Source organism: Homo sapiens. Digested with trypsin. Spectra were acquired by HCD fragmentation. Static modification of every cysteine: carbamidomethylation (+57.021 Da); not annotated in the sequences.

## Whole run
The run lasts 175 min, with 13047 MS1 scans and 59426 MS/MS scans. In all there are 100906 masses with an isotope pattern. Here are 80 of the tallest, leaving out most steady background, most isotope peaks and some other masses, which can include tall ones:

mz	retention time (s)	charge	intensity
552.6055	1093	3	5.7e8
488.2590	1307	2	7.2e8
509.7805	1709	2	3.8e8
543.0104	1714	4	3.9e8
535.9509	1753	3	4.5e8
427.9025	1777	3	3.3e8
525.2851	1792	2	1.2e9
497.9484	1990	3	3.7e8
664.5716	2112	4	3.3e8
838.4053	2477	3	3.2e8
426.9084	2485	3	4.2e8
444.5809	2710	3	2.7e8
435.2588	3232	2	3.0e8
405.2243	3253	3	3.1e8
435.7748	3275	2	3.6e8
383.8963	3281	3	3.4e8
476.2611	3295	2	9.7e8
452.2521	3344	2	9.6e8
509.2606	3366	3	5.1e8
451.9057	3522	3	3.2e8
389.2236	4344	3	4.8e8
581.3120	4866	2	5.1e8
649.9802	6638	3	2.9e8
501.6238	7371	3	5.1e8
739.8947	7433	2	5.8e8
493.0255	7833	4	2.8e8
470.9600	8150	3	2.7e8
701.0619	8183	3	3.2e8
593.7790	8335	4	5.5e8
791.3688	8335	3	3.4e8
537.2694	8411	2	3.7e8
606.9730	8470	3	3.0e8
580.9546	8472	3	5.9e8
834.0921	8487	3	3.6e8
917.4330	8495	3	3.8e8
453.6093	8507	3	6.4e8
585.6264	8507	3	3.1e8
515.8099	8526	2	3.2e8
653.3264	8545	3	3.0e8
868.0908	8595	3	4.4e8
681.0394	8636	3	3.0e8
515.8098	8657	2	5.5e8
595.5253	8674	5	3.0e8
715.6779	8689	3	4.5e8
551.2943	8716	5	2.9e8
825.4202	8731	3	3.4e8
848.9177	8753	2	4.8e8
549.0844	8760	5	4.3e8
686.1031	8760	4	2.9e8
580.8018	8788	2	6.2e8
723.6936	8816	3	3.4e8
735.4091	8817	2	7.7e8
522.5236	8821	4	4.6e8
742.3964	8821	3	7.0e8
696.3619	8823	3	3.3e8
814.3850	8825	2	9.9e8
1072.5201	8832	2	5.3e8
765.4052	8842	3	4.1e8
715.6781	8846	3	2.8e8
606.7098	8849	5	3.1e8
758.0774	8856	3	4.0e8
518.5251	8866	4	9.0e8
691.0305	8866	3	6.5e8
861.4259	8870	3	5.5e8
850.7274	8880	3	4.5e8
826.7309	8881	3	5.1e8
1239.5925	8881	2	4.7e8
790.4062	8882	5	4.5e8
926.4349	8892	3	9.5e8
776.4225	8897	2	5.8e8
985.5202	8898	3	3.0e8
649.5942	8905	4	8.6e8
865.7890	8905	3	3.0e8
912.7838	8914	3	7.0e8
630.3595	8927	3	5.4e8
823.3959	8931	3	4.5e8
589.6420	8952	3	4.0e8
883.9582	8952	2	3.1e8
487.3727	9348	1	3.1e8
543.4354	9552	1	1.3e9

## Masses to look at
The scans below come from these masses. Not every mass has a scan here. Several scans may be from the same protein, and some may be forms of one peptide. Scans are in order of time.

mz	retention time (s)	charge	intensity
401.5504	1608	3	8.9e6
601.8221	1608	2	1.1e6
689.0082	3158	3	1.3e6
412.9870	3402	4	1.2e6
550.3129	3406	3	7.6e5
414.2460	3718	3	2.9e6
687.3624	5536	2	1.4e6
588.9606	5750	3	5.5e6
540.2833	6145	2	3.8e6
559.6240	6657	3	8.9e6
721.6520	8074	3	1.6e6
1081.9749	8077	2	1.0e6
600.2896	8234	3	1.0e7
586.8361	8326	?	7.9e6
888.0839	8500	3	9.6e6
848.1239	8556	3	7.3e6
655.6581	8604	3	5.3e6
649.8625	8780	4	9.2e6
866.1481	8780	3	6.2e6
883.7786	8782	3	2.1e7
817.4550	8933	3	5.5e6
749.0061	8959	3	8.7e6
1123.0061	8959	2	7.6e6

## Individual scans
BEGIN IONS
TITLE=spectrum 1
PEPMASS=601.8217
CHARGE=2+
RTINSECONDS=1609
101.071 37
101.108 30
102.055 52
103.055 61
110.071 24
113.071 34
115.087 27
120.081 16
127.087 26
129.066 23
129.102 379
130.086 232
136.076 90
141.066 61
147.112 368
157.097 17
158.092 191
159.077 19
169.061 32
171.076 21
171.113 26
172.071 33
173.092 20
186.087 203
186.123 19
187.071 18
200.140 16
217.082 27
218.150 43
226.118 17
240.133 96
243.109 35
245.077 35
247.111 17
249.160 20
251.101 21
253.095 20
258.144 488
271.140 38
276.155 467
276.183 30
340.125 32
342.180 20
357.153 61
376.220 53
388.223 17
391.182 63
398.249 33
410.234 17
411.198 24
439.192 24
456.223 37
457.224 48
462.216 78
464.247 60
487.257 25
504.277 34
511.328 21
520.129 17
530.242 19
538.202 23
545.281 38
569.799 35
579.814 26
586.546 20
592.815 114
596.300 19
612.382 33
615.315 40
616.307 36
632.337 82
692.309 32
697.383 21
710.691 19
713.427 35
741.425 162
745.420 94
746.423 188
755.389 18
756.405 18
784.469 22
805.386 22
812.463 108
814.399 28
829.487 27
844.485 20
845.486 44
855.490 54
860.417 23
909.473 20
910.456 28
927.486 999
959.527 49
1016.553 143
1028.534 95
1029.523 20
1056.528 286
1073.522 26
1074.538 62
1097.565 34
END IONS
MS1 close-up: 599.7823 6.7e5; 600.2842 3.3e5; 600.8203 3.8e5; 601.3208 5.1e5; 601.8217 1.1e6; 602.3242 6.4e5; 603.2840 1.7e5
Ranked matches:
- LGARITEADEK 0.99
From: Large ribosomal subunit protein mL46 (MRPL46, Q9H2W6)
Ions assigned: 101.071 [int. GA-CO] | 101.108 [imm K] | 102.055 [imm E] | 129.066 [int. GA] | 129.102 [y1-H2O] | 130.086 [y1-NH3] | 147.112 [y1] | 159.077 [int. AD-CO] | 171.113 [b2] | 187.071 [int. AD] | 217.082 [int. DE-CO] | 245.077 [int. DE] | 258.144 [y2-H2O] | 276.155 [y2] | 391.182 [y3] | 398.249 [b4] | 462.216 [y4] | 464.247 [b9(2+)] | 511.328 [b5] | 545.281 [y10(2+)] | 592.815 [p-H2O(2+)] | 612.382 [b6] | 692.309 [y6] | 713.427 [a7] | 741.425 [b7] | 784.469 [a8] | 805.386 [y7] | 812.463 [b8] | 909.473 [b9-H2O] | 910.456 [b9-NH3] | 927.486 [b9] | 1028.534 [a10] | 1056.528 [b10]

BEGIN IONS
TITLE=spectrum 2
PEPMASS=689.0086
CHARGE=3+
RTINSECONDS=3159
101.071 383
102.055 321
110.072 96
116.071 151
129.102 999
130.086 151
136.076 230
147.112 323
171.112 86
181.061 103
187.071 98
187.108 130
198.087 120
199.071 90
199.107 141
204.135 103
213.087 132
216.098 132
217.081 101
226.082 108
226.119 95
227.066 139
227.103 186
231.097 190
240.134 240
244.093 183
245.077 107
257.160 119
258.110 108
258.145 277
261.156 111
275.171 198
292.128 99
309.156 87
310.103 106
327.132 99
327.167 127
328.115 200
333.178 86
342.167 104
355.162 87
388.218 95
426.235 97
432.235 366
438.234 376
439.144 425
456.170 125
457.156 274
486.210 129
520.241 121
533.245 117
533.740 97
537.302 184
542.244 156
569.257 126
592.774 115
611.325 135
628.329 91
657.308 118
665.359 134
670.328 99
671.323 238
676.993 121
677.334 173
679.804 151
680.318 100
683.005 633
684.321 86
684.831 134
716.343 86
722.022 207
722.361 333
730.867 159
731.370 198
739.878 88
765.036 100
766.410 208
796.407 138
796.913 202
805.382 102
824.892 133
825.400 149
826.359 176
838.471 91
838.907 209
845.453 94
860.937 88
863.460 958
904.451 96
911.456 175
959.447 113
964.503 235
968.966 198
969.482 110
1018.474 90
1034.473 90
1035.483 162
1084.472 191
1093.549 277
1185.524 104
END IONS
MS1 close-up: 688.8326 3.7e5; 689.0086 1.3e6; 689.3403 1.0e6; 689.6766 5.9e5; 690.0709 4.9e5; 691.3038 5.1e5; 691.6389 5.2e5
Ranked matches:
- QDTELQEKETPTQVYQK 0.99
From: Centrosomal protein of 170 kDa (CEP170, Q5SW79)
Ions assigned: 101.071 [a1] | 102.055 [imm E] | 129.102 [y1-H2O] | 130.086 [y1-NH3] | 136.076 [imm Y] | 147.112 [y1] | 171.112 [int. TP-CO] | 199.071 [int. DT-H2O] | 199.107 [int. TP] | 213.087 [int. TE-H2O] | 216.098 [a2] | 217.081 [int. DT] | 226.082 [b2-H2O] | 227.066 [b2-NH3] | 231.097 [int. TE] | 244.093 [b2] | 257.160 [y2-H2O] | 258.110 [int. QE] | 258.145 [y2-NH3] | 275.171 [y2] | 292.128 [int. YQ] | 309.156 [int. PTQ-H2O] | 327.132 [b3-H2O] | 327.167 [int. PTQ] | 328.115 [b3-NH3] | 426.235 [int. PTQV] | 432.235 [y7(2+)] | 438.234 [y3] | 456.170 [b4-H2O] | 457.156 [b4-NH3] | 537.302 [y4] | 542.244 [b9-H2O(2+)] | 569.257 [b5-H2O] | 592.774 [b10-H2O(2+)] | 611.325 [y10(2+)] | 665.359 [y5] | 683.005 [p-H2O(3+)] | 730.867 [y12-H2O(2+)] | 731.370 [y12-NH3(2+)] | 739.878 [y12(2+)] | 766.410 [y6] | 805.382 [b14-H2O(2+)] | 826.359 [b7-H2O] | 845.453 [y7-H2O] | 860.937 [y14(2+)] | 863.460 [y7] | 911.456 [y15(2+)] | 964.503 [y8] | 968.966 [y16(2+)] | 1084.472 [b9-NH3] | 1093.549 [y9] | 1185.524 [b10-NH3]

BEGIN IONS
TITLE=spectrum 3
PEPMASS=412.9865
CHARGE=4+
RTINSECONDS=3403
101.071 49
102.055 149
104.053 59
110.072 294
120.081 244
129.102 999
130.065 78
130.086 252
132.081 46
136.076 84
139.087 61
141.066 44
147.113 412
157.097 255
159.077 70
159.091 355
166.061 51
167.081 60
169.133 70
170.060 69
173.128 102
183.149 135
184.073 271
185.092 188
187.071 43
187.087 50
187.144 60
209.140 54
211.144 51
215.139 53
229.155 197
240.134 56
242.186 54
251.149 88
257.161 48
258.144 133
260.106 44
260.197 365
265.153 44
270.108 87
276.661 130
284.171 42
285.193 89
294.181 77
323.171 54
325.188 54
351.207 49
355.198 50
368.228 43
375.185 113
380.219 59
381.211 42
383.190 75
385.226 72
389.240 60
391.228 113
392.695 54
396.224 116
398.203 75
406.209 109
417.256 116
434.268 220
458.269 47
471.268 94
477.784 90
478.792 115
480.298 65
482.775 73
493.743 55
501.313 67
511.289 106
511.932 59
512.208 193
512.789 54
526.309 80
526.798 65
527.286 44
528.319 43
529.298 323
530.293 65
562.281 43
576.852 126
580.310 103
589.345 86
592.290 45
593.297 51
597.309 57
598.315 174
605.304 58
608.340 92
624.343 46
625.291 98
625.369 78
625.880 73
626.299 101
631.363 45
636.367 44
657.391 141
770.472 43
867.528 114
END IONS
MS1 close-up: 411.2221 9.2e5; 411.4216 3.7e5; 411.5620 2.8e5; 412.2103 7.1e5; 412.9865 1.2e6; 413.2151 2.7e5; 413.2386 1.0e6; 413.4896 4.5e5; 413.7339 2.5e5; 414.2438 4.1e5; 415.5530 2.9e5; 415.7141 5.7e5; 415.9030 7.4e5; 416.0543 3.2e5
Ranked matches:
- KGVEPSPSPIKPGDIK 0.99
From: Ubiquitin recognition factor in ER-associated degradation protein 1 (UFD1, Q92890)
Ions assigned: 102.055 [imm E] | 129.102 [y1-H2O] | 130.086 [y1-NH3] | 147.113 [y1] | 242.186 [y2-H2O] | 260.197 [y2] | 265.153 [y5(2+)] | 270.108 [int. PGD] | 285.193 [b3] | 351.207 [y10(3+)] | 380.219 [y11(3+)] | 383.190 [b8-NH3(2+)] | 396.224 [b4-H2O] | 398.203 [int. KPGD] | 434.268 [y8(2+)] | 477.784 [y9(2+)] | 511.289 [b5] | 526.309 [y10(2+)] | 529.298 [y5] | 580.310 [b6-H2O] | 598.315 [b6] | 608.340 [int. PIKPGD] | 657.391 [y6] | 770.472 [y7] | 867.528 [y8]

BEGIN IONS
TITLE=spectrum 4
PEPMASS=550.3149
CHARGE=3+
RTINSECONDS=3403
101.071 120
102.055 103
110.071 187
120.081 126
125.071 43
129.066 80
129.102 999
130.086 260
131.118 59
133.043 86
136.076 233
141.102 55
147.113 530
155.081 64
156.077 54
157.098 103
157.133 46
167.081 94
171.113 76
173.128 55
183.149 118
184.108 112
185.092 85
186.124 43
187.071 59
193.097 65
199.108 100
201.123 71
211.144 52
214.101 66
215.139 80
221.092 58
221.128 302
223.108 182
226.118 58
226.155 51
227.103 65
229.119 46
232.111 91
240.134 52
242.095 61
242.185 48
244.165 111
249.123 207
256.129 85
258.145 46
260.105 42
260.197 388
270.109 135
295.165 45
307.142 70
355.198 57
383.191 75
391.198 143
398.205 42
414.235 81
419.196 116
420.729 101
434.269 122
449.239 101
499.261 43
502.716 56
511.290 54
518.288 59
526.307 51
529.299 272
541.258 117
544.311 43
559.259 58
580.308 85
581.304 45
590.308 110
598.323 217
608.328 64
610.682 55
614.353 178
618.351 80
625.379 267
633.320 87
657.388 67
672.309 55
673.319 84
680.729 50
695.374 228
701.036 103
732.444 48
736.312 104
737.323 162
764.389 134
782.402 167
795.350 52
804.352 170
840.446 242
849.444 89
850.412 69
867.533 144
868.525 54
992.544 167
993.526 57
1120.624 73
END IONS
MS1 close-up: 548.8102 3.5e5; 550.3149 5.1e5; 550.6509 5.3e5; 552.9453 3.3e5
Same neutral mass as scan 3, at another charge and at about the same time. Recurring here: scan 3's b6, y1, y2, y5, y6, y8, y8(2+) and y10(2+).
Ranked matches:
- KGVEPSPSPIKPGDIK 0.99
From: Ubiquitin recognition factor in ER-associated degradation protein 1 (UFD1, Q92890)
Ions assigned: 102.055 [imm E] | 129.102 [y1-H2O] | 130.086 [y1-NH3] | 147.113 [y1] | 186.124 [b2] | 199.108 [b4-NH3(2+)] | 242.185 [y2-H2O] | 260.197 [y2] | 270.109 [int. PGD] | 383.191 [b8-NH3(2+)] | 398.205 [int. KPGD] | 414.235 [b4] | 434.269 [y8(2+)] | 511.290 [b5] | 526.307 [y10(2+)] | 529.299 [y5] | 544.311 [p-H2O(3+)] | 580.308 [b6-H2O] | 581.304 [b6-NH3] | 598.323 [b6] | 618.351 [y12(2+)] | 657.388 [y6] | 695.374 [b7] | 764.389 [b8-H2O] | 782.402 [b8] | 867.533 [y8] | 992.544 [b10] | 1120.624 [b11]

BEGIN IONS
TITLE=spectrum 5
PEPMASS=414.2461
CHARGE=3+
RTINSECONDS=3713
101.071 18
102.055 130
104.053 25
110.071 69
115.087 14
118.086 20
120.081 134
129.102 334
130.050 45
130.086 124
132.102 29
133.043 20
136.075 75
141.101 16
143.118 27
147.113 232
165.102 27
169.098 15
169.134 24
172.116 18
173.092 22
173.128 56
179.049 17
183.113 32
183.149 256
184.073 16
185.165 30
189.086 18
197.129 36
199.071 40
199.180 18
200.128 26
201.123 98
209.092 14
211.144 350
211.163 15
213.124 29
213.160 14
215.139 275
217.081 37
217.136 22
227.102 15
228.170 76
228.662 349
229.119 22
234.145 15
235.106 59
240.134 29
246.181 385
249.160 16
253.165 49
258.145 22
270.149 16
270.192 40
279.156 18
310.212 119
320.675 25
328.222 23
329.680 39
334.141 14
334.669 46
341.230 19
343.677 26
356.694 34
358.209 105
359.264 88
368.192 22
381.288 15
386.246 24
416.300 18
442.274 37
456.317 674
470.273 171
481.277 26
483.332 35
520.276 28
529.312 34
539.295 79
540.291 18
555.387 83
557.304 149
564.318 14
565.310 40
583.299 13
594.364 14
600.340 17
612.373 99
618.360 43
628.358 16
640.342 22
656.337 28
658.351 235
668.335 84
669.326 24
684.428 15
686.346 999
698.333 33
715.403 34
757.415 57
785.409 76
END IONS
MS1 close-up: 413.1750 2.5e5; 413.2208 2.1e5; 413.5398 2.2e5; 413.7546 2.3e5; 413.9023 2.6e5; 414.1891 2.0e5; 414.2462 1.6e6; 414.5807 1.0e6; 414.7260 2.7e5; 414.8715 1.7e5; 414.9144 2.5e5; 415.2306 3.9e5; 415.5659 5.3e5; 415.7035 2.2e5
Ranked matches:
- LRAESEVPIVK 0.99
From: Centrosomal protein of 170 kDa (CEP170, Q5SW79) (or a close relative)
Ions assigned: 102.055 [imm E] | 129.102 [y1-H2O] | 130.086 [y1-NH3] | 147.113 [y1] | 169.134 [int. VP-CO] | 183.149 [int. PI-CO] | 185.165 [int. IV-CO] | 189.086 [int. ES-CO] | 197.129 [int. VP] | 199.071 [int. ES-H2O] | 201.123 [int. EV-CO] | 211.144 [int. PI] | 213.160 [int. IV] | 217.081 [int. ES] | 228.170 [y2-H2O] | 228.662 [y4(2+)] | 229.119 [int. EV] | 246.181 [y2] | 253.165 [b2-NH3] | 270.149 [b5-H2O(2+)] | 270.192 [b2] | 279.156 [b5(2+)] | 310.212 [int. VPI] | 334.669 [b6-H2O(2+)] | 341.230 [b3] | 343.677 [b6(2+)] | 359.264 [y3] | 442.274 [a4] | 456.317 [y4] | 470.273 [b4] | 529.312 [a5] | 539.295 [b5-H2O] | 555.387 [y5] | 557.304 [b5] | 564.318 [y10(2+)] | 658.351 [a6] | 668.335 [b6-H2O] | 684.428 [y6] | 686.346 [b6] | 757.415 [a7] | 785.409 [b7]

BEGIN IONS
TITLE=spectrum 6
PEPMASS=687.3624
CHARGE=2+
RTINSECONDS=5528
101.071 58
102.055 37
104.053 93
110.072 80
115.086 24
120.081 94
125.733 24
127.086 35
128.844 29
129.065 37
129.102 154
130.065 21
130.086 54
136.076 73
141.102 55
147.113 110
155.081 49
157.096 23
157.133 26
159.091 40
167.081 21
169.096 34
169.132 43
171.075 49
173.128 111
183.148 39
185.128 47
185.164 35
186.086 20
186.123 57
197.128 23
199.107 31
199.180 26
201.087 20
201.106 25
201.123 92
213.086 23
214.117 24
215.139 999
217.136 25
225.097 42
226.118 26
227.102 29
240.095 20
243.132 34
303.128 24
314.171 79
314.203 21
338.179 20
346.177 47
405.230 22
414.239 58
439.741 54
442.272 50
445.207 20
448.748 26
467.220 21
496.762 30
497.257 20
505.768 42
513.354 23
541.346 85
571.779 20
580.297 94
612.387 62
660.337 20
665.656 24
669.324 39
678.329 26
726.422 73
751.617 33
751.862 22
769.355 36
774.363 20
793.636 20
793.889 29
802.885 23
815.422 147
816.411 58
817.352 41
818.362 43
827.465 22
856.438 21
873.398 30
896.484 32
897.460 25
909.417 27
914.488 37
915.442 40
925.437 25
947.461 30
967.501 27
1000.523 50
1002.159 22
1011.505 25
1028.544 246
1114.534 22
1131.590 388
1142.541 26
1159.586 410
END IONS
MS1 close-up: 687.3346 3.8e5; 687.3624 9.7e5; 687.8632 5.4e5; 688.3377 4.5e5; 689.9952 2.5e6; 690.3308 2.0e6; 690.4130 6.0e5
Ranked matches:
- RTALVANTSNMPV 0.99
From: V-type proton ATPase catalytic subunit A (ATP6V1A, P38606)
Ions assigned: 104.053 [imm M] | 157.133 [int. AL-CO] | 185.128 [int. AL] | 186.086 [int. AN] | 197.128 [y2-H2O] | 215.139 [y2] | 303.128 [int. NTS] | 346.177 [y3] | 405.230 [b8-H2O(2+)] | 414.239 [b8(2+)] | 442.272 [b4] | 448.748 [b9-H2O(2+)] | 505.768 [b10-H2O(2+)] | 541.346 [b5] | 571.779 [b11-NH3(2+)] | 580.297 [b11(2+)] | 612.387 [b6] | 726.422 [b7] | 827.465 [b8] | 896.484 [b9-H2O] | 1011.505 [b10-NH3] | 1028.544 [b10] | 1131.590 [a11] | 1159.586 [b11]

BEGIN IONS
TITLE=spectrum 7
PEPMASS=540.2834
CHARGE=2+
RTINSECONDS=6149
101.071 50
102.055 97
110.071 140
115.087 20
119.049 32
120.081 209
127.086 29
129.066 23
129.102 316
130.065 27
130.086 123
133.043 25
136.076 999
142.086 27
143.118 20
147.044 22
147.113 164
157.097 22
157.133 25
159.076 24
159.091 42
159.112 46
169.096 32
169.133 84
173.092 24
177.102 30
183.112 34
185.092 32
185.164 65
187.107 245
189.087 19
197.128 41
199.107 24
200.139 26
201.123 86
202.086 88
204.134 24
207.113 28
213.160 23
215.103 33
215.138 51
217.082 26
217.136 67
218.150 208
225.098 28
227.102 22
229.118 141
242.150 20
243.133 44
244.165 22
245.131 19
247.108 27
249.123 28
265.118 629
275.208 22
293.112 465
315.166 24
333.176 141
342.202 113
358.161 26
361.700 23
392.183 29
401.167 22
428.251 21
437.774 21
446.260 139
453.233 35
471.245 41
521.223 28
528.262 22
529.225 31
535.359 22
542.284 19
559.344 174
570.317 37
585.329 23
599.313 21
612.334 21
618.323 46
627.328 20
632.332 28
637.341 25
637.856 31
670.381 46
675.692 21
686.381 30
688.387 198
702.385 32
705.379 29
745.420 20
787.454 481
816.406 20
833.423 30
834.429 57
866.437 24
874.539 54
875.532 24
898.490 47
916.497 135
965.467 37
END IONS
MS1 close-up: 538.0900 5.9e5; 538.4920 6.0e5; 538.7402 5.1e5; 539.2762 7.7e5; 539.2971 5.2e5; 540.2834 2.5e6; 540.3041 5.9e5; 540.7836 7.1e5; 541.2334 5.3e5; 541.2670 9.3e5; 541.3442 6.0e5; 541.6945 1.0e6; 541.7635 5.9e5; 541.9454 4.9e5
Ranked matches:
- YEVEILDAK 0.99
From: Very-long-chain enoyl-CoA reductase (TECR, Q9NZ01)
Ions assigned: 102.055 [imm E] | 129.102 [y1-H2O] | 130.086 [y1-NH3] | 136.076 [imm Y] | 147.113 [y1] | 200.139 [y2-H2O] | 201.123 [y2-NH3] | 215.138 [int. EI-CO] | 218.150 [y2] | 229.118 [int. EV] | 243.133 [int. EI] | 265.118 [a2] | 293.112 [b2] | 315.166 [y3-H2O] | 333.176 [y3] | 342.202 [int. VEI] | 358.161 [int. EVE] | 392.183 [b3] | 428.251 [y4-H2O] | 446.260 [y4] | 471.245 [int. EVEI] | 521.223 [b4] | 559.344 [y5] | 670.381 [y6-H2O] | 688.387 [y6] | 787.454 [y7] | 898.490 [y8-H2O] | 916.497 [y8]

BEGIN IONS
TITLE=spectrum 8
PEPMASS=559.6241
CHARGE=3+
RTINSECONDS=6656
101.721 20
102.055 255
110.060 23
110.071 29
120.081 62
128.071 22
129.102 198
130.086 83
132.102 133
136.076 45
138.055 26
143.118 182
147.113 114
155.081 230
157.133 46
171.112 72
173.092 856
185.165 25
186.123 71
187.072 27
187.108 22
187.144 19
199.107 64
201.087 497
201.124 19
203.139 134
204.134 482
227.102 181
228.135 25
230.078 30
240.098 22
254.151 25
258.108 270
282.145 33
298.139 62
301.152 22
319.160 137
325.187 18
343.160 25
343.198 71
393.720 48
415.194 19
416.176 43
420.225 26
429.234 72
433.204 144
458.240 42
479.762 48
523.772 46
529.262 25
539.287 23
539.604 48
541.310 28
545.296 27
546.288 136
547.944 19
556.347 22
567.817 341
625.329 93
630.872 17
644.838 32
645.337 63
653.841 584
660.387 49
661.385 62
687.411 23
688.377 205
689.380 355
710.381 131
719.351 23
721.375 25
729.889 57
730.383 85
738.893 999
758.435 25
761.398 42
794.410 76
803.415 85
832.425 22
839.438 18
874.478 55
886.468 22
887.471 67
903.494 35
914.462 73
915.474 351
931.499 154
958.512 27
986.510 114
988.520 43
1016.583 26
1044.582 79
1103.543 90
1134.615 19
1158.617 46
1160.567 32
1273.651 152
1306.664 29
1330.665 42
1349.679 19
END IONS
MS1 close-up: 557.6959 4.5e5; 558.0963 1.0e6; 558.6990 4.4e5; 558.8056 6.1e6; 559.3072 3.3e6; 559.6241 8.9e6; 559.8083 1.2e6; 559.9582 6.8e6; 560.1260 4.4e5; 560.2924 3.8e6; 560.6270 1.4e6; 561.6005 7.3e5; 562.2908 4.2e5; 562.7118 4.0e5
Ranked matches:
- AEGLGDGYRLVINDGK 0.99
From: Adenosine 5'-monophosphoramidase HINT2 (HINT2, Q9BX68)
Ions assigned: 102.055 [imm E] | 129.102 [y1-H2O] | 130.086 [y1-NH3] | 136.076 [imm Y] | 143.118 [int. GL-CO] | 147.113 [y1] | 171.112 [int. GL] | 173.092 [a2] | 186.123 [y2-H2O] | 187.072 [int. EG] | 187.108 [y2-NH3] | 201.087 [b2] | 204.134 [y2] | 228.135 [int. IN] | 230.078 [int. ND] | 240.098 [b3-H2O] | 258.108 [b3] | 301.152 [y3-H2O] | 319.160 [y3] | 343.160 [int. IND] | 415.194 [y4-H2O] | 416.176 [y4-NH3] | 433.204 [y4] | 529.262 [y5-NH3] | 546.288 [y5] | 567.817 [y10(2+)] | 625.329 [y11(2+)] | 644.838 [y12-H2O(2+)] | 653.841 [y12(2+)] | 710.381 [y13(2+)] | 729.889 [y14-H2O(2+)] | 730.383 [y14-NH3(2+)] | 738.893 [y14(2+)] | 758.435 [y7] | 794.410 [y15-H2O(2+)] | 803.415 [y15(2+)] | 1134.615 [y10] | 1306.664 [y12]

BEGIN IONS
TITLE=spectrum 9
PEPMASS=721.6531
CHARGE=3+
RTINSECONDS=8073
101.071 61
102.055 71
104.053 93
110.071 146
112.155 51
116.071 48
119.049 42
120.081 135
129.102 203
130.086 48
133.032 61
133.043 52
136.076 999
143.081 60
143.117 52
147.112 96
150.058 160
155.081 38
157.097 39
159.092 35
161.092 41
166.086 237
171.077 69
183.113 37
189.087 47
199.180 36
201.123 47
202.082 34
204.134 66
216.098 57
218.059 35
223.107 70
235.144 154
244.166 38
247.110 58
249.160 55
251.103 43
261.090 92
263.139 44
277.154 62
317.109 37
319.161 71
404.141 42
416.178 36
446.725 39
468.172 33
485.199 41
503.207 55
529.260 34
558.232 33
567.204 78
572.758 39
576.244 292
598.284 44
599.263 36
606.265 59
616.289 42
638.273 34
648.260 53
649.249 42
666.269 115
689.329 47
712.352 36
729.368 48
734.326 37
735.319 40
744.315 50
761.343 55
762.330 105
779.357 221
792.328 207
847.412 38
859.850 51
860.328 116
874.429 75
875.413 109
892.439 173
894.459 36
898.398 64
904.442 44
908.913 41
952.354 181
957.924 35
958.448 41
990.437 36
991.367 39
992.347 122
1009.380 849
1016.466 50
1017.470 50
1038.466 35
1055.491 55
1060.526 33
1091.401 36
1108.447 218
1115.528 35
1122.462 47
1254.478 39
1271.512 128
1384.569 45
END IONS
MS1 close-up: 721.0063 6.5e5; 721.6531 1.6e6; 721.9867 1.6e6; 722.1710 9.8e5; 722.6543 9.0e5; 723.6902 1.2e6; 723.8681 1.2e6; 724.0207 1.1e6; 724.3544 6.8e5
Ranked matches:
- YSNSDVIIYVGCGERGNEM 0.99
From: V-type proton ATPase catalytic subunit A (ATP6V1A, P38606)
Ions assigned: 102.055 [imm E] | 104.053 [imm M] | 129.102 [int. VG-CO] | 133.043 [imm C(cam)] | 136.076 [imm Y] | 150.058 [y1] | 157.097 [int. VG] | 202.082 [int. SN] | 218.059 [int. GC] | 223.107 [a2] | 235.144 [int. YV-CO] | 249.160 [int. IY-CO] | 251.103 [b2] | 261.090 [y2-H2O] | 263.139 [int. YV] | 277.154 [int. IY] | 317.109 [int. NSD] | 404.141 [int. SNSD] | 416.178 [int. NSDV] | 468.172 [y8-NH3(2+)] | 567.204 [b5] | 606.265 [y5] | 638.273 [a6] | 648.260 [b6-H2O] | 649.249 [b6-NH3] | 666.269 [b6] | 761.343 [b7-H2O] | 762.330 [b7-NH3] | 779.357 [b7] | 792.328 [y7] | 874.429 [b8-H2O] | 875.413 [b8-NH3] | 892.439 [b8] | 952.354 [y8] | 991.367 [y9-H2O] | 992.347 [y9-NH3] | 1009.380 [y9] | 1038.466 [b9-NH3] | 1055.491 [b9] | 1108.447 [y10] | 1254.478 [y11-NH3] | 1271.512 [y11]

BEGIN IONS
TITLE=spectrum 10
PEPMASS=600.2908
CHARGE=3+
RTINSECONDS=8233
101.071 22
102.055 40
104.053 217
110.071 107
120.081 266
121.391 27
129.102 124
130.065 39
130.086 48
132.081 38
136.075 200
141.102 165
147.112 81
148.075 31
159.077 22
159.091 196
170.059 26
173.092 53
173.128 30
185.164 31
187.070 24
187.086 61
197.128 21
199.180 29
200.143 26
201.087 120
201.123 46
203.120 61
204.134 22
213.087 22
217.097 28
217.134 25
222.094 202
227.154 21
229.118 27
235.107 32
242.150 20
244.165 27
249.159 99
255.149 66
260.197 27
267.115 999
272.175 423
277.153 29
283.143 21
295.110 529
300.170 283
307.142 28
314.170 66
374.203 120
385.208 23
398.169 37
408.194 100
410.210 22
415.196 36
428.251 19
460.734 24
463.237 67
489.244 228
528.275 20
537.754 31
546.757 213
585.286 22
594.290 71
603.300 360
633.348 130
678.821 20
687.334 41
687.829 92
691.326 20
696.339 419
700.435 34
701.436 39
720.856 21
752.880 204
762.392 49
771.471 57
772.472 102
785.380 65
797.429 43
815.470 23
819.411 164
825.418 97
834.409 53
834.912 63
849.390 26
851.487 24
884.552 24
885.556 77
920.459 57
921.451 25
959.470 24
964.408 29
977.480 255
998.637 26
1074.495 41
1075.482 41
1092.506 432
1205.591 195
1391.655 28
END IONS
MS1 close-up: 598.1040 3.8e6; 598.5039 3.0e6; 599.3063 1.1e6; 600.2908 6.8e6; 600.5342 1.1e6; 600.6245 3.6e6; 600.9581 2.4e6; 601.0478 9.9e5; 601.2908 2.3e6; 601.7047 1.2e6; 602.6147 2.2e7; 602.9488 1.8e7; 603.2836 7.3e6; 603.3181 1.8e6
Ranked matches:
- VIGLMMTACDLCSVTK 0.70
From: cAMP and cAMP-inhibited cGMP 3',5'-cyclic phosphodiesterase 10A (PDE10A, Q9Y233), if the peptide is right
Ions assigned: 104.053 [imm M] | 130.086 [y1-NH3] | 147.112 [y1] | 185.164 [a2] | 594.290 [y5] | 959.470 [b9-H2O] | 977.480 [b9] | 1074.495 [b10-H2O] | 1092.506 [b10] | 1205.591 [b11]

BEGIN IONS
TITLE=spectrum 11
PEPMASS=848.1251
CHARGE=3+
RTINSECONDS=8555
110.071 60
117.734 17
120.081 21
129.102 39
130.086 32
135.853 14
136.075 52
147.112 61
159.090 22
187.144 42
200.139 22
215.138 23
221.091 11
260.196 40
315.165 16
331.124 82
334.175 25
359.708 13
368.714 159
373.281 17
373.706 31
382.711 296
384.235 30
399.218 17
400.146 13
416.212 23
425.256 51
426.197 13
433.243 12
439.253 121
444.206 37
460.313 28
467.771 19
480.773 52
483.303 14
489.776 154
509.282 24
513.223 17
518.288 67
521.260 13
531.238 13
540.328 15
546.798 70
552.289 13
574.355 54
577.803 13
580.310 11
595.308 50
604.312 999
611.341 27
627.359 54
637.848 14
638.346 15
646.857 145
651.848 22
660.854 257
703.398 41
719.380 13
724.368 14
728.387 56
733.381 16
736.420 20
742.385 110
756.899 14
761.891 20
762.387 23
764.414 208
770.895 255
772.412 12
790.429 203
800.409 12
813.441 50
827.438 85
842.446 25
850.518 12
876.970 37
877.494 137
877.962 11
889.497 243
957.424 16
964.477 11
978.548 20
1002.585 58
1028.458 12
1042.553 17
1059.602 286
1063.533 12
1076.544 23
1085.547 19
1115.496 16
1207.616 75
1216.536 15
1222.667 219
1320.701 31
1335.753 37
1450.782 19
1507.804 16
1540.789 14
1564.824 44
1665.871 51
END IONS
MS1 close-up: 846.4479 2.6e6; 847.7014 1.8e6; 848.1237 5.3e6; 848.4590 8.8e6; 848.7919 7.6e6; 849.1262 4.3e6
Ranked matches:
- NLRVGSHITGGDIYGIVSENSLIK 0.99
From: V-type proton ATPase catalytic subunit A (ATP6V1A, P38606)
Ions assigned: 110.071 [imm H] | 129.102 [y1-H2O] | 130.086 [y1-NH3] | 136.075 [imm Y] | 147.112 [y1] | 187.144 [y3(2+)] | 200.139 [a2] | 215.138 [int. IT] | 221.091 [int. YG] | 260.196 [y2] | 315.165 [int. NSL] | 331.124 [int. SEN] | 334.175 [int. IYG] | 373.281 [y3] | 373.706 [b7-H2O(2+)] | 382.711 [b7(2+)] | 384.235 [b3] | 433.243 [int. YGIV] | 439.253 [b8(2+)] | 444.206 [int. ENSL] | 460.313 [y4] | 480.773 [b9-H2O(2+)] | 483.303 [b4] | 489.776 [b9(2+)] | 509.282 [b10-H2O(2+)] | 518.288 [b10(2+)] | 540.328 [b5] | 546.798 [b11(2+)] | 574.355 [y5] | 595.308 [b12-H2O(2+)] | 604.312 [b12(2+)] | 627.359 [b6] | 651.848 [b13-H2O(2+)] | 660.854 [b13(2+)] | 703.398 [y6] | 733.381 [b14-H2O(2+)] | 736.420 [a7] | 742.385 [b14(2+)] | 761.891 [b15-H2O(2+)] | 762.387 [b15-NH3(2+)] | 764.414 [b7] | 770.895 [b15(2+)] | 772.412 [y7-H2O] | 790.429 [y7] | 827.438 [b16(2+)] | 842.446 [p-NH3(3+)] | 876.970 [b17(2+)] | 877.494 [b8] | 889.497 [y8] | 978.548 [b9] | 1002.585 [y9] | 1059.602 [y10] | 1076.544 [b21-H2O(2+)] | 1085.547 [b21(2+)] | 1207.616 [b12] | 1222.667 [y11] | 1320.701 [b13] | 1335.753 [y12] | 1450.782 [y13] | 1507.804 [y14] | 1540.789 [b15] | 1564.824 [y15] | 1665.871 [y16]

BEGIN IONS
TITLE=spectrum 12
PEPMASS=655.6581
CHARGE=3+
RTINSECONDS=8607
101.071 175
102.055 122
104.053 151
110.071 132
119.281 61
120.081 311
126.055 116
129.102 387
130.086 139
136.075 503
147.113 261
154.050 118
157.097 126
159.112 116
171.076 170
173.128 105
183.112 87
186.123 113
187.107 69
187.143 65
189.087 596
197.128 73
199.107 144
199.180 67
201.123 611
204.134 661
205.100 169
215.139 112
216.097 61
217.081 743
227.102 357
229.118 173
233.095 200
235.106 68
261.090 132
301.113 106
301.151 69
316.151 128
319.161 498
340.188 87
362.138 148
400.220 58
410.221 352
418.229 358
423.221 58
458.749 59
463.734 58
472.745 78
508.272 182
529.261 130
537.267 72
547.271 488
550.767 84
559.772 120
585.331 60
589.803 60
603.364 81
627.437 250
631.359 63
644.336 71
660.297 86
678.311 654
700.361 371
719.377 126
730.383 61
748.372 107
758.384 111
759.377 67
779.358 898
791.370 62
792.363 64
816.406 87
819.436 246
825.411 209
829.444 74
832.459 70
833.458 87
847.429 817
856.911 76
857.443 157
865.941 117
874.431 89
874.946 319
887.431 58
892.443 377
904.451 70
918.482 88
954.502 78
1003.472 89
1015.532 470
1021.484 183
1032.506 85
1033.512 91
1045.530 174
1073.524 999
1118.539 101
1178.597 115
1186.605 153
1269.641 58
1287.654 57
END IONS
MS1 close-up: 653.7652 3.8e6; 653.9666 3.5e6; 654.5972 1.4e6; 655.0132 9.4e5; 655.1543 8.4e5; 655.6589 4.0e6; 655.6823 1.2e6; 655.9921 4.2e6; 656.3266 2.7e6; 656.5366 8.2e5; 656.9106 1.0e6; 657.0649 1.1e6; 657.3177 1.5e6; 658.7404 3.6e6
Ranked matches:
- SEVLRDFPELTMEVDGK 0.99
From: V-type proton ATPase catalytic subunit A (ATP6V1A, P38606)
Ions assigned: 102.055 [imm E] | 104.053 [imm M] | 120.081 [imm F] | 129.102 [y1-H2O] | 130.086 [y1-NH3] | 147.113 [y1] | 186.123 [y2-H2O] | 187.107 [y2-NH3] | 187.143 [int. LT-CO] | 189.087 [a2] | 197.128 [int. LT-H2O] | 199.107 [int. PE-CO] | 201.123 [int. EV-CO] | 204.134 [y2] | 205.100 [int. TM-CO] | 215.139 [int. LT] | 217.081 [b2] | 227.102 [int. PE] | 229.118 [int. EV] | 233.095 [int. TM] | 261.090 [int. ME] | 301.151 [y3-H2O] | 316.151 [b3] | 319.161 [y3] | 340.188 [int. PEL] | 362.138 [int. TME] | 400.220 [y4-H2O] | 418.229 [y4] | 472.745 [b8(2+)] | 529.261 [y5-H2O] | 537.267 [b9(2+)] | 547.271 [y5] | 550.767 [y10-H2O(2+)] | 559.772 [y10(2+)] | 585.331 [b5] | 644.336 [b11(2+)] | 660.297 [y6-H2O] | 678.311 [y6] | 700.361 [b6] | 779.358 [y7] | 816.406 [y14-H2O(2+)] | 819.436 [a7] | 825.411 [y14(2+)] | 847.429 [b7] | 865.941 [y15-H2O(2+)] | 874.431 [y8-H2O] | 874.946 [y15(2+)] | 892.443 [y8] | 1003.472 [y9-H2O] | 1021.484 [y9] | 1045.530 [a9] | 1073.524 [b9] | 1118.539 [y10] | 1186.605 [b10] | 1269.641 [b11-H2O] | 1287.654 [b11]

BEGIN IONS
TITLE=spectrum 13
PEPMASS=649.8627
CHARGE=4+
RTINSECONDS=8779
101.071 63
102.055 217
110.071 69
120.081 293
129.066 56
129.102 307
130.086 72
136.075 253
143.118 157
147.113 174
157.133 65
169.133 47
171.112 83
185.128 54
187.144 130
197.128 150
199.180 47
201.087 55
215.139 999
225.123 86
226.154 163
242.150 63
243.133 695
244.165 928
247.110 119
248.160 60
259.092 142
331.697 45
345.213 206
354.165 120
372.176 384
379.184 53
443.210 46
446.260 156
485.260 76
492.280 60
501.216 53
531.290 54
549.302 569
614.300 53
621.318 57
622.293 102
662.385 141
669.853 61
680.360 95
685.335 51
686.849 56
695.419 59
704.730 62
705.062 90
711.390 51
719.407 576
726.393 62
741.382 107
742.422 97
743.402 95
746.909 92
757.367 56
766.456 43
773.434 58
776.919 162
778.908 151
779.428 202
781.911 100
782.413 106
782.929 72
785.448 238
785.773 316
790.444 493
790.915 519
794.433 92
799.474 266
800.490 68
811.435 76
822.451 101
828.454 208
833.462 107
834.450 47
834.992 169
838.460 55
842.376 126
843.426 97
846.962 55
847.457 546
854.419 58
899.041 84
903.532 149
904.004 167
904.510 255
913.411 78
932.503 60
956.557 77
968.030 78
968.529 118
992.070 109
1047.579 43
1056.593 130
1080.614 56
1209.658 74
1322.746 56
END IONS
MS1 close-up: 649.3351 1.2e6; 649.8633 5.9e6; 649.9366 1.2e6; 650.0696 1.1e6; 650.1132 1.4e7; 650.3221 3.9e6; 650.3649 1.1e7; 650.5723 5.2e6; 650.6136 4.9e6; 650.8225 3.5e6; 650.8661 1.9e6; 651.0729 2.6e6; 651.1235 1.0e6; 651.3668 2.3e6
Ranked matches:
- LEEIEADKAPARASVILAGLGFTPK 0.99
From: ATP-binding cassette sub-family F member 3 (ABCF3, Q9NUQ8)
Ions assigned: 101.071 [int. AG-CO] | 102.055 [imm E] | 120.081 [imm F] | 129.066 [int. AG] | 129.102 [y1-H2O] | 130.086 [y1-NH3] | 143.118 [int. GL-CO] | 147.113 [y1] | 157.133 [int. LA-CO] | 171.112 [int. GL] | 185.128 [int. LA] | 201.087 [int. EA] | 215.139 [a2] | 225.123 [b2-H2O] | 226.154 [y2-H2O] | 242.150 [int. LAG] | 243.133 [b2] | 244.165 [y2] | 259.092 [int. EE] | 331.697 [y6(2+)] | 345.213 [y3] | 354.165 [b3-H2O] | 372.176 [b3] | 443.210 [int. EIEA] | 485.260 [b4] | 492.280 [y4] | 501.216 [int. EEIE] | 531.290 [y5-H2O] | 549.302 [y5] | 614.300 [b5] | 662.385 [y6] | 685.335 [b6] | 704.730 [y21(3+)] | 705.062 [y21(3+) isotope] | 719.407 [y7] | 741.382 [b14(2+)] | 742.422 [y22(3+)] | 781.911 [b15-H2O(2+)] | 782.413 [b15-H2O(2+) isotope] | 790.444 [y8] | 790.915 [b15(2+)] | 799.474 [y16(2+)] | 828.454 [y24(3+)] | 834.992 [y17(2+)] | 838.460 [b16-H2O(2+)] | 847.457 [b16(2+)] | 899.041 [y18(2+)] | 903.532 [y9] | 904.004 [b17(2+)] | 904.510 [b17(2+) isotope] | 956.557 [y19(2+)] | 968.030 [b19(2+)] | 968.529 [b19(2+) isotope] | 992.070 [y20(2+)] | 1047.579 [y21-H2O(2+)] | 1056.593 [y21(2+)]

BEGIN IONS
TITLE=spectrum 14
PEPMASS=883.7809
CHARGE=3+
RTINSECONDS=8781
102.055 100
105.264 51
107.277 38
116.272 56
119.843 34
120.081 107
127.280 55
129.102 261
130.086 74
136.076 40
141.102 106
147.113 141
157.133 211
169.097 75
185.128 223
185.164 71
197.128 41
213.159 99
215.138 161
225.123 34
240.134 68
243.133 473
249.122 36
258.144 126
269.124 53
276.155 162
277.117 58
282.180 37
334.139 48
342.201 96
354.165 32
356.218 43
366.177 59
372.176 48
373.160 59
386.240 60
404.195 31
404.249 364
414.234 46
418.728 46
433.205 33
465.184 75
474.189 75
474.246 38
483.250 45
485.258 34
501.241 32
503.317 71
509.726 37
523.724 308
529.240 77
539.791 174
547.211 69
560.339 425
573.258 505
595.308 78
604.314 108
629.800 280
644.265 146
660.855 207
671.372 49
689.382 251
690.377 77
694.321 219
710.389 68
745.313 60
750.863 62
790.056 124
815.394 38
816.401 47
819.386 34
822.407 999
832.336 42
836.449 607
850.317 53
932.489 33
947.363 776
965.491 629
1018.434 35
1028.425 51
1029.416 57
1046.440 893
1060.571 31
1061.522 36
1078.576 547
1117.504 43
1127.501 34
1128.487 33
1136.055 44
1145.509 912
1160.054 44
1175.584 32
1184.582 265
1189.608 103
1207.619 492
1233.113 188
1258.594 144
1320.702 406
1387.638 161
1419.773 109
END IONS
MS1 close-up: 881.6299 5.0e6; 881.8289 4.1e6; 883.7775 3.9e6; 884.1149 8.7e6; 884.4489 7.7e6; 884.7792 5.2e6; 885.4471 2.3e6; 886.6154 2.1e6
Ranked matches:
- IAPPGNYDTSDVVLELEFEGVKEK 0.99
From: V-type proton ATPase catalytic subunit A (ATP6V1A, P38606)
Ions assigned: 102.055 [imm E] | 120.081 [imm F] | 129.102 [y1-H2O] | 130.086 [y1-NH3] | 136.076 [imm Y] | 141.102 [int. AP-CO] | 147.113 [y1] | 157.133 [a2] | 169.097 [int. AP] | 185.128 [b2] | 185.164 [int. VL-CO] | 213.159 [int. VL] | 215.138 [int. LE-CO] | 225.123 [int. LE-H2O] | 243.133 [int. LE] | 249.122 [int. EF-CO] | 258.144 [y2-H2O] | 269.124 [int. PGN] | 276.155 [y2] | 277.117 [int. EF] | 282.180 [b3] | 334.139 [int. FEG] | 342.201 [int. VLE] | 354.165 [int. ELE-H2O] | 356.218 [int. LEL] | 366.177 [int. PPGN] | 372.176 [int. ELE] | 386.240 [y3-H2O] | 404.249 [y3] | 414.234 [int. EGVK] | 418.728 [y7(2+)] | 433.205 [int. FEGV] | 474.246 [y8-H2O(2+)] | 483.250 [y8(2+)] | 485.258 [int. LELE] | 503.317 [y4] | 529.240 [int. PPGNY] | 539.791 [y9(2+)] | 547.211 [int. PGNYD] | 560.339 [y5] | 595.308 [y10-H2O(2+)] | 604.314 [y10(2+)] | 644.265 [int. PPGNYD] | 660.855 [y11(2+)] | 671.372 [y6-H2O] | 689.382 [y6] | 710.389 [y12(2+)] | 790.056 [y21(3+)] | 822.407 [y22(3+)] | 836.449 [y7] | 965.491 [y8] | 1060.571 [y9-H2O] | 1078.576 [y9] | 1136.055 [y20(2+)] | 1175.584 [y21-H2O(2+)] | 1184.582 [y21(2+)] | 1189.608 [y10-H2O] | 1207.619 [y10] | 1233.113 [y22(2+)] | 1320.702 [y11] | 1419.773 [y12]

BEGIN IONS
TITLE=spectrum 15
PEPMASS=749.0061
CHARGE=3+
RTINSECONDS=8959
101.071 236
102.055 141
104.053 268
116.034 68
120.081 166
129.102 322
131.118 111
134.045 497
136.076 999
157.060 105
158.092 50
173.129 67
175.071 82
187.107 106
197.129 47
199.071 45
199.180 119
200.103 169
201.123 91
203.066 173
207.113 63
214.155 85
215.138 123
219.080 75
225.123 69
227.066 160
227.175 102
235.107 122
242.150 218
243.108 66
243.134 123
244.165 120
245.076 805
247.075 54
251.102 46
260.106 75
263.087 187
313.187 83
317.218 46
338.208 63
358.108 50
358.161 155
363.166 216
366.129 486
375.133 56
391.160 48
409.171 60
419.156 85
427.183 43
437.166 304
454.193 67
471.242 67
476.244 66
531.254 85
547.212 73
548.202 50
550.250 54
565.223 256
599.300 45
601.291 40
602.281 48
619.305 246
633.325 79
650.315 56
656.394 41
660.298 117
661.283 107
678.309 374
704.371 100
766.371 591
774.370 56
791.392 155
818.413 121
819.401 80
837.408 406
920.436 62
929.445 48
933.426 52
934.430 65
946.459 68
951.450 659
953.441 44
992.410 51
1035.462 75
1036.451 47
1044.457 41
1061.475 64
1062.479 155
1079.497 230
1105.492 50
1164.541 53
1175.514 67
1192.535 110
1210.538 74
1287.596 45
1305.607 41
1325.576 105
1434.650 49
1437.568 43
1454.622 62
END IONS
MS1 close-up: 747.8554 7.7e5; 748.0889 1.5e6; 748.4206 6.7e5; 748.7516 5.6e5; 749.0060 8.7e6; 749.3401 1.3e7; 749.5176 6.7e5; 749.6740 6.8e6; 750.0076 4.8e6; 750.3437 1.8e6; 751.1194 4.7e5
Ranked matches:
- SDYAQLLEDMQNAFRSLED 0.99
From: V-type proton ATPase catalytic subunit A (ATP6V1A, P38606)
Ions assigned: 101.071 [imm Q] | 102.055 [imm E] | 104.053 [imm M] | 116.034 [y1-H2O] | 120.081 [imm F] | 134.045 [y1] | 136.076 [imm Y] | 173.129 [int. SL-CO] | 175.071 [a2] | 199.180 [int. LL-CO] | 200.103 [int. AQ] | 201.123 [int. SL] | 203.066 [b2] | 207.113 [int. YA-CO] | 214.155 [int. QL-CO] | 215.138 [int. LE-CO] | 219.080 [int. DM-CO] | 225.123 [int. LE-H2O] | 227.175 [int. LL] | 235.107 [int. YA] | 242.150 [int. QL] | 243.108 [int. QN] | 243.134 [int. LE] | 245.076 [y2-H2O] | 247.075 [int. DM] | 260.106 [int. MQ] | 263.087 [y2] | 313.187 [int. AQL] | 358.161 [y3-H2O] | 363.166 [int. YAQ] | 366.129 [b3] | 375.133 [int. DMQ] | 409.171 [a4] | 419.156 [b4-H2O] | 437.166 [b4] | 471.242 [int. LLED] | 531.254 [y9-H2O(2+)] | 547.212 [b5-H2O] | 548.202 [b5-NH3] | 565.223 [b5] | 601.291 [y5-H2O] | 602.281 [y5-NH3] | 619.305 [y5] | 650.315 [a6] | 660.298 [b6-H2O] | 661.283 [b6-NH3] | 678.309 [b6] | 766.371 [y6] | 774.370 [b7-NH3] | 791.392 [b7] | 819.401 [y7-H2O] | 837.408 [y7] | 920.436 [b8] | 934.430 [y8-NH3] | 951.450 [y8] | 1035.462 [b9] | 1062.479 [y9-NH3] | 1192.535 [y10-H2O] | 1325.576 [y11] | 1454.622 [y12]

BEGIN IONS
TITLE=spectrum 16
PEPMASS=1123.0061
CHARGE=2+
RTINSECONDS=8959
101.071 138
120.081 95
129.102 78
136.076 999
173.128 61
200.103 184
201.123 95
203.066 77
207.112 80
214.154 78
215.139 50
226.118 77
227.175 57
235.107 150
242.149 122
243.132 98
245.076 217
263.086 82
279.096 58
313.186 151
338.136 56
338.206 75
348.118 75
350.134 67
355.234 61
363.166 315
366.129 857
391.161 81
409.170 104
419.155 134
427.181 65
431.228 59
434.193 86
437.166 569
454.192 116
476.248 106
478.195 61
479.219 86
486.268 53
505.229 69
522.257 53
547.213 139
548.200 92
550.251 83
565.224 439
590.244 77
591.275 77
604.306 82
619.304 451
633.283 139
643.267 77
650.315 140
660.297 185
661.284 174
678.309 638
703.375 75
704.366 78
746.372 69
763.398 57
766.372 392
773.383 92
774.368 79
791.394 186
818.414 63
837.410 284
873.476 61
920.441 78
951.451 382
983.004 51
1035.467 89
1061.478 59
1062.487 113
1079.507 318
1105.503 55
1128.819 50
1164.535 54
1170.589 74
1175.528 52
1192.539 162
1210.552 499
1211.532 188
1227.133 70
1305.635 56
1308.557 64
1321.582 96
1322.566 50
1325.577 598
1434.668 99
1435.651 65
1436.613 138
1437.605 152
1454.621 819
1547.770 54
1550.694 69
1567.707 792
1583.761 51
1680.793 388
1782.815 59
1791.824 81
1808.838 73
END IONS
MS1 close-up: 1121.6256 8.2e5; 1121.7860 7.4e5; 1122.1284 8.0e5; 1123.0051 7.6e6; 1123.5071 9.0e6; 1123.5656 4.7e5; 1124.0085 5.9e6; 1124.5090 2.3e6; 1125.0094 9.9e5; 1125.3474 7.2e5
The same neutral mass as scan 15, at another charge and at about the same time. Shared peaks include scan 15's b9, y2, y5, y6, y7, y8, y11 and y12.
Ranked matches:
- SDYAQLLEDMQNAFRSLED 0.99
From: V-type proton ATPase catalytic subunit A (ATP6V1A, P38606)
Ions assigned: 101.071 [imm Q] | 120.081 [imm F] | 136.076 [imm Y] | 173.128 [int. SL-CO] | 200.103 [int. AQ] | 201.123 [int. SL] | 203.066 [b2] | 207.112 [int. YA-CO] | 214.154 [int. QL-CO] | 215.139 [int. LE-CO] | 227.175 [int. LL] | 235.107 [int. YA] | 242.149 [int. QL] | 243.132 [int. LE] | 245.076 [y2-H2O] | 263.086 [y2] | 279.096 [int. DY] | 313.186 [int. AQL] | 338.136 [a3] | 348.118 [b3-H2O] | 350.134 [int. DYA] | 355.234 [int. QLL] | 363.166 [int. YAQ] | 366.129 [b3] | 409.170 [a4] | 419.155 [b4-H2O] | 437.166 [b4] | 476.248 [int. YAQL] | 478.195 [int. DYAQ] | 486.268 [int. RSLE] | 547.213 [b5-H2O] | 548.200 [b5-NH3] | 565.224 [b5] | 619.304 [y5] | 650.315 [a6] | 660.297 [b6-H2O] | 661.284 [b6-NH3] | 678.309 [b6] | 763.398 [a7] | 766.372 [y6] | 773.383 [b7-H2O] | 774.368 [b7-NH3] | 791.394 [b7] | 837.410 [y7] | 920.441 [b8] | 951.451 [y8] | 1035.467 [b9] | 1062.487 [y9-NH3] | 1079.507 [y9] | 1192.539 [y10-H2O] | 1210.552 [y10] | 1308.557 [y11-NH3] | 1325.577 [y11] | 1436.613 [y12-H2O] | 1437.605 [y12-NH3] | 1454.621 [y12] | 1567.707 [y13] | 1680.793 [y14] | 1782.815 [b15] | 1791.824 [y15-NH3] | 1808.838 [y15]

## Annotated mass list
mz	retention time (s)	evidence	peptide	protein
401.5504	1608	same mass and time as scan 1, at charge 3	LGARITEADEK	MRPL46
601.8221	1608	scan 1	LGARITEADEK	MRPL46
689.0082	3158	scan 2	QDTELQEKETPTQVYQK	CEP170
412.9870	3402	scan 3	KGVEPSPSPIKPGDIK	UFD1
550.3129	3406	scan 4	KGVEPSPSPIKPGDIK	UFD1
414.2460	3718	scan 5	LRAESEVPIVK	CEP170 (or a close relative)
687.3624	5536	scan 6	RTALVANTSNMPV	ATP6V1A
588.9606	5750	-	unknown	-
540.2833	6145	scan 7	YEVEILDAK	TECR
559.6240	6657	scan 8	AEGLGDGYRLVINDGK	HINT2
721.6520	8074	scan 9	YSNSDVIIYVGCGERGNEM	ATP6V1A
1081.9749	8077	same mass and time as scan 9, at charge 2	YSNSDVIIYVGCGERGNEM	ATP6V1A
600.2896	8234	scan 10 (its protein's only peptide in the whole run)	VIGLMMTACDLCSVTK (uncertain)	PDE10A, if the peptide is right (rests on one peptide)
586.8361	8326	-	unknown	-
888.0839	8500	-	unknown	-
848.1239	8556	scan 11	NLRVGSHITGGDIYGIVSENSLIK	ATP6V1A
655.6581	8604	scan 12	SEVLRDFPELTMEVDGK	ATP6V1A
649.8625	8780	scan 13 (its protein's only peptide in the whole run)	LEEIEADKAPARASVILAGLGFTPK	ABCF3 (rests on one peptide)
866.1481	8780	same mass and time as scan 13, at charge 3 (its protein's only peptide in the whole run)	LEEIEADKAPARASVILAGLGFTPK	ABCF3 (rests on one peptide)
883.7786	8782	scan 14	IAPPGNYDTSDVVLELEFEGVKEK	ATP6V1A
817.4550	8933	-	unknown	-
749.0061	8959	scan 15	SDYAQLLEDMQNAFRSLED	ATP6V1A
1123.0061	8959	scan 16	SDYAQLLEDMQNAFRSLED	ATP6V1A

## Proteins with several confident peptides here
- Scans 2 and 5: 2 peptides of Centrosomal protein of 170 kDa (CEP170, Q5SW79). These scans cover residues 673-689 and 1457-1467 of its 1584 residues. 1 of the peptides could also come from a close relative.
- Scans 6, 9, 11, 12, 14, 15 and 16: 6 peptides of V-type proton ATPase catalytic subunit A (ATP6V1A, P38606). These scans cover residues 140-163, 179-202, 266-301, 308-320 and 599-617 of its 617 residues.